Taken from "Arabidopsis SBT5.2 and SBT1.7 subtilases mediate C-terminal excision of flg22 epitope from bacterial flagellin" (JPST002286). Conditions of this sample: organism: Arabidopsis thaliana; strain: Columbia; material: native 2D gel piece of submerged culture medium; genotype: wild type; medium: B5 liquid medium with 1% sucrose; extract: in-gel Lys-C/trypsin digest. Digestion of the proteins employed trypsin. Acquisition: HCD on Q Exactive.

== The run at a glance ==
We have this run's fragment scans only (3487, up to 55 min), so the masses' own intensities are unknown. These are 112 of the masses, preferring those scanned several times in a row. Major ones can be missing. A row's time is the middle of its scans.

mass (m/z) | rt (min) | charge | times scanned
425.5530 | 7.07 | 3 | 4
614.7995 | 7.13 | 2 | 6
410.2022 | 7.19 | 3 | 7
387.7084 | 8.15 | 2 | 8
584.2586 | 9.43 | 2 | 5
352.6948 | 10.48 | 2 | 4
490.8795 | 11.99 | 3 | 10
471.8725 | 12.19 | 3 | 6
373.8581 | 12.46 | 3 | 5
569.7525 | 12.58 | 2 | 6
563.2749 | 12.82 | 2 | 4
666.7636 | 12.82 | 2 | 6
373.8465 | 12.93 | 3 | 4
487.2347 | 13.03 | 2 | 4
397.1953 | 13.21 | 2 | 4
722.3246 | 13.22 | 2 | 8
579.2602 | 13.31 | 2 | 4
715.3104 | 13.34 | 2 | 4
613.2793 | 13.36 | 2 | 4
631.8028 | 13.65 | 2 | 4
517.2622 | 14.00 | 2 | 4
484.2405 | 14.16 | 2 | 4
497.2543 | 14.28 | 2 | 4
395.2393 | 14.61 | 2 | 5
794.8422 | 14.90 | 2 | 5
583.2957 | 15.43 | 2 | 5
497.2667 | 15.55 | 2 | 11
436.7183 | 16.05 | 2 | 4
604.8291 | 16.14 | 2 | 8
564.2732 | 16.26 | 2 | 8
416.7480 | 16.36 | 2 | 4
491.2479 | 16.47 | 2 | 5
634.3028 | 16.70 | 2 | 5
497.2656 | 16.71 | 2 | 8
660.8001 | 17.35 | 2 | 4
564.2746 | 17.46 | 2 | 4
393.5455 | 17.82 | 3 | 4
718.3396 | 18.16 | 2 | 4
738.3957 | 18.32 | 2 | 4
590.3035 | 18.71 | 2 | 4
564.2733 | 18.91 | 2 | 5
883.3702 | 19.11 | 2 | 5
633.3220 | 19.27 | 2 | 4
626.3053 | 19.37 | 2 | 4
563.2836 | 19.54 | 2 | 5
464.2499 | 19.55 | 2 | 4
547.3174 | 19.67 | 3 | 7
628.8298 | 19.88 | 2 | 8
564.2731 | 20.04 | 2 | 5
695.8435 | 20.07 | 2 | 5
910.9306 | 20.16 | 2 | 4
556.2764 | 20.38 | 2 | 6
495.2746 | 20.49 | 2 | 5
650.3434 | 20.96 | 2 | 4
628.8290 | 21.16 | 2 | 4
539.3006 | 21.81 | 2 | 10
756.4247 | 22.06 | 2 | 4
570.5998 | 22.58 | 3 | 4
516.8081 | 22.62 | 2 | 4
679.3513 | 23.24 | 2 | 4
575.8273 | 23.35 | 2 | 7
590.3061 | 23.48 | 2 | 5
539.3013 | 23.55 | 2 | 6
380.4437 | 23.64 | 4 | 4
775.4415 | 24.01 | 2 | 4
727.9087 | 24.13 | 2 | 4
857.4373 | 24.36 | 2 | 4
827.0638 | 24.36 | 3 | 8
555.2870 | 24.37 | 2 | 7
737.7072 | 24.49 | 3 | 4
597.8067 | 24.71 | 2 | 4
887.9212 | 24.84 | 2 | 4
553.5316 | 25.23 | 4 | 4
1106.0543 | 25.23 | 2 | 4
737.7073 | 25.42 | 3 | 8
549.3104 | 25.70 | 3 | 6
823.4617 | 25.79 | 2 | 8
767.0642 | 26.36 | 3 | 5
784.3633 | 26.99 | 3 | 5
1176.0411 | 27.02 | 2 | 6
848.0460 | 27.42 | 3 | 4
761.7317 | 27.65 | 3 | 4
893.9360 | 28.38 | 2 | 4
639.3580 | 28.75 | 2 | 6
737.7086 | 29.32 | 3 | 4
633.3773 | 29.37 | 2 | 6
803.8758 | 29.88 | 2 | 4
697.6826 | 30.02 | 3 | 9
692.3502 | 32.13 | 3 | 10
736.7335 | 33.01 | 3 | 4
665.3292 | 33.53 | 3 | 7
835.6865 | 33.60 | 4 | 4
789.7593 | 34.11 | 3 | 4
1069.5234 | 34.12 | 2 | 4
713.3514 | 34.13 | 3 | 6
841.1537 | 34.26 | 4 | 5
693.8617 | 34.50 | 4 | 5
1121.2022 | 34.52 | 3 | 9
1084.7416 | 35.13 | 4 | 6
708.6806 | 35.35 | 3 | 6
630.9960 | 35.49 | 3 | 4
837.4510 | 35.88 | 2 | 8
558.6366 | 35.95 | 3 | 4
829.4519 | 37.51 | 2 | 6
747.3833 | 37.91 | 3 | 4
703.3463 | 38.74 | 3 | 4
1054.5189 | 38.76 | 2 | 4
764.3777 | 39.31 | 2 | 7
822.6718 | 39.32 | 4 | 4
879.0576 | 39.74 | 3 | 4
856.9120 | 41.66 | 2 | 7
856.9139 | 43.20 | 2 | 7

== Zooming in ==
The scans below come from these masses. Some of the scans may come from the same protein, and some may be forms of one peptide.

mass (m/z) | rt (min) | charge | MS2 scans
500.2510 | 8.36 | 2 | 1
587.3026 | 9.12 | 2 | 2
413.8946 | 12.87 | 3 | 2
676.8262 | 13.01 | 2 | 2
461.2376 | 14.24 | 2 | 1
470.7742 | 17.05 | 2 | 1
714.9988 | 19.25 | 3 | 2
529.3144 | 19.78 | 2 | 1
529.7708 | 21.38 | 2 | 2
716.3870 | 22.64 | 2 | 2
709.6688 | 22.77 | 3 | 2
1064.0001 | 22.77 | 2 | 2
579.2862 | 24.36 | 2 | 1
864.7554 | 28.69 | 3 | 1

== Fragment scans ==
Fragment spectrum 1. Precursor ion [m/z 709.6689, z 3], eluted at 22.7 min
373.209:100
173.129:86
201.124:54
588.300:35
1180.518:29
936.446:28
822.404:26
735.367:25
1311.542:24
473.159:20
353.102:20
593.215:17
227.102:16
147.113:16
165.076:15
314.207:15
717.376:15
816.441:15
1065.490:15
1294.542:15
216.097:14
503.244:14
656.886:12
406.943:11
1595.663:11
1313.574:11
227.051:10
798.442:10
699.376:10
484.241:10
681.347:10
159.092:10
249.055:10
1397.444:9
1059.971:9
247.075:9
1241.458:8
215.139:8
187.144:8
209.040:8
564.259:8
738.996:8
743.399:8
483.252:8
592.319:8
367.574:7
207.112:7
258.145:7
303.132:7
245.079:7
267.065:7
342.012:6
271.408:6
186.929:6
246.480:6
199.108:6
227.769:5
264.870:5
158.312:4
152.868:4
Candidate: TVLTSTNVMDENSFSQPEK, probability 99%
Assignments: 147.113 y1, 173.129 a2, 187.144 int LT-CO, 199.108 int PE-CO, 201.124 b2, 215.139 int LT, 216.097 int TN, 227.102 int PE, 245.079 int DE, 247.075 int MD, 258.145 y2-H2O, 303.132 int STN, 314.207 b3, 373.209 y3, 483.252 y4-H2O, 484.241 y4-NH3, 588.300 y5, 699.376 b7-H2O, 717.376 b7, 735.367 y6, 798.442 b8-H2O, 816.441 b8, 822.404 y7, 936.446 y8, 1065.490 y9, 1180.518 y10, 1294.542 y11-NH3, 1311.542 y11

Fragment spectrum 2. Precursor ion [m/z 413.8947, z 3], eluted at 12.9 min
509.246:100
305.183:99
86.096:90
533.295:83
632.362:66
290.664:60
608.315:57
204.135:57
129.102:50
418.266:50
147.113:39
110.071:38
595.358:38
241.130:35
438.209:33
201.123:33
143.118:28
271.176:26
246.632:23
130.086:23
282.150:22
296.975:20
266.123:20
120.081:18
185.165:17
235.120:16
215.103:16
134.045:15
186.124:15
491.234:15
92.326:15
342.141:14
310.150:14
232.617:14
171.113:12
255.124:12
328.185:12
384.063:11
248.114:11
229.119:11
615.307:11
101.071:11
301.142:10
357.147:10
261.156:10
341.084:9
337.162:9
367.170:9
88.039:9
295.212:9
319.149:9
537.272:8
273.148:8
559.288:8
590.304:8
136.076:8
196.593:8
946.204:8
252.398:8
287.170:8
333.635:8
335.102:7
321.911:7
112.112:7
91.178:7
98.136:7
Candidate: ATHQAVVDITGK, probability 99%
Assignments: 86.096 imm L/I, 88.039 imm D, 101.071 imm Q, 110.071 imm H, 129.102 y1-H2O, 130.086 y1-NH3, 143.118 int AV-CO, 147.113 y1, 171.113 int AV, 186.124 y2-H2O, 201.123 y4-NH3++, 204.135 y2, 215.103 int VD, 229.119 int DI, 255.124 b5++, 266.123 int HQ, 287.170 y3-H2O, 305.183 y3, 310.150 b3, 328.185 int VDI, 337.162 int HQA, 367.170 int THQ, 418.266 y4, 438.209 b4, 491.234 b5-H2O, 509.246 b5, 533.295 y5, 590.304 b6-H2O, 608.315 b6, 632.362 y6

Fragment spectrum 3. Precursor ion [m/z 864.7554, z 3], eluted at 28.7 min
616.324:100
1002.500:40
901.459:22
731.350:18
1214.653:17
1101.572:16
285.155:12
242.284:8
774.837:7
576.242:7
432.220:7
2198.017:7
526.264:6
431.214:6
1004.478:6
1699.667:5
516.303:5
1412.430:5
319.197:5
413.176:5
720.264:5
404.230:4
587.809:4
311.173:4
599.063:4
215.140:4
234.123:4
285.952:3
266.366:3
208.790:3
Candidate: AVNFGANSENM[Oxidation]QVLVTGLDPNVMR, probability 90%
Assignments: 285.155 b3, 311.173 int PNV, 404.230 a4, 432.220 b4, 616.324 y5, 731.350 y6, 901.459 y8, 1002.500 y9, 1101.572 y10, 1214.653 y11

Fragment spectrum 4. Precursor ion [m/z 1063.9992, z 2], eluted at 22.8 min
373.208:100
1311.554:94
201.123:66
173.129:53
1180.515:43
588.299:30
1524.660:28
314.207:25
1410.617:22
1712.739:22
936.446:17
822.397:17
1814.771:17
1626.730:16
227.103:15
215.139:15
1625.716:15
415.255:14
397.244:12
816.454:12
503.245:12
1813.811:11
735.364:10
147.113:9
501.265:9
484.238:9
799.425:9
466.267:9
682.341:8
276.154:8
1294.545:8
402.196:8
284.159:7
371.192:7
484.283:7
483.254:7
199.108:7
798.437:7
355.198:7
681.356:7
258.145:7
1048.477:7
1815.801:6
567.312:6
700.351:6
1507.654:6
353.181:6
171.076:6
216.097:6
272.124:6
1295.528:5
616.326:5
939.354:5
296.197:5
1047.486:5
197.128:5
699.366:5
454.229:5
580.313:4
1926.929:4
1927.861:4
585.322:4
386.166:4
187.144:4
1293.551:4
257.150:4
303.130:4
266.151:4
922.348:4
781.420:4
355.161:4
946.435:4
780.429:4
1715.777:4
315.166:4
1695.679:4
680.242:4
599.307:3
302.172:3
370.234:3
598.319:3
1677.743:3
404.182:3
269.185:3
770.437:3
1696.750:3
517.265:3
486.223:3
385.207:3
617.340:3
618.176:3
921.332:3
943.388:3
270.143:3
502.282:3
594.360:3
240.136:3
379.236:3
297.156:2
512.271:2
Same neutral mass as scan 1, at another charge and at about the same time. Recurring here: scan 1's y1, y3, y5, y6, y7, y8, y10 and y11.
Candidate: TVLTSTNVMDENSFSQPEK, probability 99%
Assignments: 147.113 y1, 173.129 a2, 187.144 int LT-CO, 197.128 int LT-H2O, 199.108 int PE-CO, 201.123 b2, 215.139 int LT, 216.097 int TN, 227.103 int PE, 258.145 y2-H2O, 276.154 y2, 284.159 int LTS-H2O, 296.197 b3-H2O, 297.156 int TNV-H2O, 302.172 int LTS, 303.130 int STN, 314.207 b3, 315.166 int TNV, 355.161 int QPE, 355.198 y3-H2O, 373.208 y3, 397.244 b4-H2O, 402.196 int STNV, 415.255 b4, 483.254 y4-H2O, 484.238 y4-NH3, 484.283 b5-H2O, 501.265 y4, 502.282 b5, 585.322 b6-H2O, 588.299 y5, 699.366 b7-H2O, 700.351 b7-NH3, 735.364 y6, 798.437 b8-H2O, 799.425 b8-NH3, 816.454 b8, 822.397 y7, 936.446 y8, 1047.486 y9-H2O, 1180.515 y10, 1293.551 y11-H2O, 1311.554 y11, 1410.617 y12, 1507.654 y13-NH3, 1524.660 y13, 1625.716 y14, 1626.730 b15, 1712.739 y15, 1813.811 y16

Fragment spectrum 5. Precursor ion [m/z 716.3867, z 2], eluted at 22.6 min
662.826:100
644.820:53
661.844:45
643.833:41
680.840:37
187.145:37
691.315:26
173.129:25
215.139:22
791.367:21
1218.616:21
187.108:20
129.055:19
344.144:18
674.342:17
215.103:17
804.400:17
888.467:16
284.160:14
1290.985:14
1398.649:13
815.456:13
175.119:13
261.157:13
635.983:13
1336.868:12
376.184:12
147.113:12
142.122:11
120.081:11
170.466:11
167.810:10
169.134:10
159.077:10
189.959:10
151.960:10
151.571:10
Candidate: none found

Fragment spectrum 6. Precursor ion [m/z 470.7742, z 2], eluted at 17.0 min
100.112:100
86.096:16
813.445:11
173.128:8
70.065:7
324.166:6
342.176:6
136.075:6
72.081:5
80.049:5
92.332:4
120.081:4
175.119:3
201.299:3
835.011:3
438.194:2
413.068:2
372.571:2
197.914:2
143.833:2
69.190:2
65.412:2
Candidate: unidentified

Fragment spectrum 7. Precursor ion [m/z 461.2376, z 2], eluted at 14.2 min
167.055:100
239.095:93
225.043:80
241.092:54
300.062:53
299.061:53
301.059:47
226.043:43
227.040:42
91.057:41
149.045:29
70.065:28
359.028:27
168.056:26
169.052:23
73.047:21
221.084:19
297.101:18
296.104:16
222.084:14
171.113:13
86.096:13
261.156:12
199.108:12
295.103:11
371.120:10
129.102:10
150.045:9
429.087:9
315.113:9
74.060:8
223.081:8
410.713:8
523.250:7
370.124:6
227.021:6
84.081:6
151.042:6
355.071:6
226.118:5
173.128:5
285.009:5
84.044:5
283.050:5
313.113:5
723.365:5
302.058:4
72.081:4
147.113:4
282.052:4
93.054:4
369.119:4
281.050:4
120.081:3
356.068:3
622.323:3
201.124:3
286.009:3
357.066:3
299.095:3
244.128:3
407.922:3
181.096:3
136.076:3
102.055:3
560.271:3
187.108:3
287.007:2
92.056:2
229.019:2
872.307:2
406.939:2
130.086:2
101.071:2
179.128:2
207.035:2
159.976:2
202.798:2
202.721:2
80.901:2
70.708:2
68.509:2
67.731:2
Candidate: TPTVFDNK, probability 90%
Assignments: 70.065 imm P, 72.081 imm V, 74.060 a1, 84.081 imm K-NH3, 120.081 imm F, 129.102 y1-H2O, 130.086 y1-NH3, 147.113 y1, 171.113 a2, 181.096 b2-H2O, 199.108 b2, 244.128 y2-NH3, 261.156 y2, 410.713 y7++, 523.250 y4, 622.323 y5, 723.365 y6

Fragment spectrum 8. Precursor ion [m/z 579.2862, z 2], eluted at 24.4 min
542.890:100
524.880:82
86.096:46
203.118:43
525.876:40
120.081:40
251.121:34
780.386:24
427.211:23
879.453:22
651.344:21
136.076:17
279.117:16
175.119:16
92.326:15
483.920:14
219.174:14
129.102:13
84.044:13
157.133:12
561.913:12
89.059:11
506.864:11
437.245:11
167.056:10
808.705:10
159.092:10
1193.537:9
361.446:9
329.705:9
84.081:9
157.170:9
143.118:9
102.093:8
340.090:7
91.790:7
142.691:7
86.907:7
Candidate: FMVEYALER, probability 99%
Assignments: 84.044 imm E-H2O, 86.096 imm L/I, 120.081 imm F, 136.076 imm Y, 175.119 y1, 251.121 a2, 279.117 b2, 651.344 y5, 780.386 y6, 879.453 y7

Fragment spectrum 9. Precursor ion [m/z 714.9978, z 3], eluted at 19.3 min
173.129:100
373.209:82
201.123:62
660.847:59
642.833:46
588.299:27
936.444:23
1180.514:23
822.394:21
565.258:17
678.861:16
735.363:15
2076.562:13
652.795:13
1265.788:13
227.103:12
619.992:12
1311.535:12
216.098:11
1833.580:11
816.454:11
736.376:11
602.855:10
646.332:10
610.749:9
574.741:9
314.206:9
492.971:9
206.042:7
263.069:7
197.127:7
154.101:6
Relative to scan 1, this peptide measures about 15.99 Da heavier. The peaks in common include scan 1's b3, b8, y3, y5, y6, y7, y8 and y10.
Candidate: TVLTSTNVM[Oxidation]DENSFSQPEK, probability 99%
Assignments: 173.129 a2, 201.123 b2, 216.098 int TN, 227.103 int PE, 263.069 int M[Oxidation]D, 314.206 b3, 373.209 y3, 588.299 y5, 735.363 y6, 816.454 b8, 822.394 y7, 936.444 y8, 1180.514 y10

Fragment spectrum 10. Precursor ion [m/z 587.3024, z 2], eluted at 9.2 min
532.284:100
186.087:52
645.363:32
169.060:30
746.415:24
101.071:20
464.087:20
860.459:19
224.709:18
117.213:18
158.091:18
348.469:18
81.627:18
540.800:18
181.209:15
Candidate: GQQNTITAQGR, probability 99%
Assignments: 101.071 imm Q, 158.091 a2, 169.060 b2-NH3, 186.087 b2, 532.284 y5, 645.363 y6, 746.415 y7, 860.459 y8

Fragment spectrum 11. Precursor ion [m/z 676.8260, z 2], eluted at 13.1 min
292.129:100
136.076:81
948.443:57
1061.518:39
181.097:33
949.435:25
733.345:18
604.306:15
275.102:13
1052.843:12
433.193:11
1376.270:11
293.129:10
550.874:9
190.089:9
Candidate: YQISQETEAQR, probability 90%
Assignments: 136.076 imm Y, 275.102 b2-NH3, 292.129 b2, 604.306 y5, 733.345 y6, 948.443 y8, 1061.518 y9

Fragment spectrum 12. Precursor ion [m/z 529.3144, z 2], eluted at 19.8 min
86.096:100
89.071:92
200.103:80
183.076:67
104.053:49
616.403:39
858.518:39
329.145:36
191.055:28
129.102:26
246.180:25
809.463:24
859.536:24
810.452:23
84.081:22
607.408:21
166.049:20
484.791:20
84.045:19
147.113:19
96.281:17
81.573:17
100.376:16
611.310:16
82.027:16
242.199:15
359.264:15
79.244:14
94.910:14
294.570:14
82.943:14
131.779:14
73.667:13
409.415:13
Candidate: AQEISVALVK, probability 70% or AQELSVALVK, probability 30%
Assignments (first sequence): 84.045 imm E-H2O, 84.081 imm K-NH3, 86.096 imm L/I, 129.102 y1-H2O, 147.113 y1, 183.076 b2-NH3, 200.103 b2, 246.180 y2, 329.145 b3, 359.264 y3, 484.791 y9-H2O++, 611.310 b6-NH3, 616.403 y6, 858.518 y8

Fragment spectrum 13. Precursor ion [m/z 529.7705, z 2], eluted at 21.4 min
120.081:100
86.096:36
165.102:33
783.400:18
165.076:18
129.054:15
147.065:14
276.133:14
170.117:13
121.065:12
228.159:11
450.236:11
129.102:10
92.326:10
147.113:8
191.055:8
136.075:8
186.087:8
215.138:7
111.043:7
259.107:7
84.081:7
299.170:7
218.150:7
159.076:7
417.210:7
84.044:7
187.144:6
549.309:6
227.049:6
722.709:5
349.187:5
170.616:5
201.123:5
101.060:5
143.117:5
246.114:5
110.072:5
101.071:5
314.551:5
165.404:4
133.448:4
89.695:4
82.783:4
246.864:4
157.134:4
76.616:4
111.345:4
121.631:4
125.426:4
Candidate: FQSFVTMAK, probability 99%
Assignments: 84.044 imm Q-NH3, 84.081 imm K-NH3, 101.071 imm Q, 120.081 imm F, 129.102 y1-H2O, 147.113 y1, 201.123 y2-NH3, 218.150 y2, 259.107 b2-NH3, 276.133 b2, 349.187 y3, 450.236 y4, 549.309 y5, 783.400 y7

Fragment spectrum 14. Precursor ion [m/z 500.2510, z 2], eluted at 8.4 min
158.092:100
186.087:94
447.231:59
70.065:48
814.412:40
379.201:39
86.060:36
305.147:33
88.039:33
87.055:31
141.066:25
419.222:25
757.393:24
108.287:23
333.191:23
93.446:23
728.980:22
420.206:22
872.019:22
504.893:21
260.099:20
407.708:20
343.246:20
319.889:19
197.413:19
Candidate: NAGPNVNSAR, probability 90%
Assignments: 70.065 imm P, 87.055 a1, 158.092 a2, 186.087 b2, 333.191 y3, 379.201 y7++, 407.708 y8++, 447.231 y4, 757.393 y7, 814.412 y8

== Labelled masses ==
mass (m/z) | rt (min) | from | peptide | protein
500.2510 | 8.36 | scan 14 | NAGPNVNSAR | PER53
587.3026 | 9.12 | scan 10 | GQQNTITAQGR | PME46 (or a close relative)
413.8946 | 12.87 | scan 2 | ATHQAVVDITGK | Maltase (A0A7G2FDZ4)
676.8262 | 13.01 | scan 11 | YQISQETEAQR | MATH domain-containing protein (A0A654EPE4)
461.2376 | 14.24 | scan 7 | TPTVFDNK | PER32 (or a close relative)
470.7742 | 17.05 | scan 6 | not assigned | -
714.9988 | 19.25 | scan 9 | TVLTSTNVM[Oxidation]DENSFSQPEK | ASD1
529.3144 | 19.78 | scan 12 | AQEISVALVK (I or L uncertain) | SCPL50
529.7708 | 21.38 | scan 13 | FQSFVTMAK | MATH domain-containing protein (A0A654EPE4)
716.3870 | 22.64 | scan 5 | not assigned | -
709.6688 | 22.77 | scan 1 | TVLTSTNVMDENSFSQPEK | ASD1
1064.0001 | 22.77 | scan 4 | TVLTSTNVMDENSFSQPEK | ASD1
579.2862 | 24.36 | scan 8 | FMVEYALER | SCPL50
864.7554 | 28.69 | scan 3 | AVNFGANSENM[Oxidation]QVLVTGLDPNVMR | ASD1

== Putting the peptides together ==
- Scans 1, 3, 4 and 9: 2 peptides of Alpha-L-arabinofuranosidase 1 (ASD1, Q9SG80, Arabidopsis thaliana). These scans cover residues 578-601 and 608-626 of its 678 residues.
- Scans 8 and 12: 2 peptides of Serine carboxypeptidase-like 50 (SCPL50, Q9M9Q6, Arabidopsis thaliana). These scans cover residues 234-243 and 326-334 of its 444 residues.
- Scans 11 and 13: 2 peptides of MATH domain-containing protein (At1g58270, A0A654EPE4, Arabidopsis thaliana). These scans cover residues 101-109 and 182-192 of its 396 residues.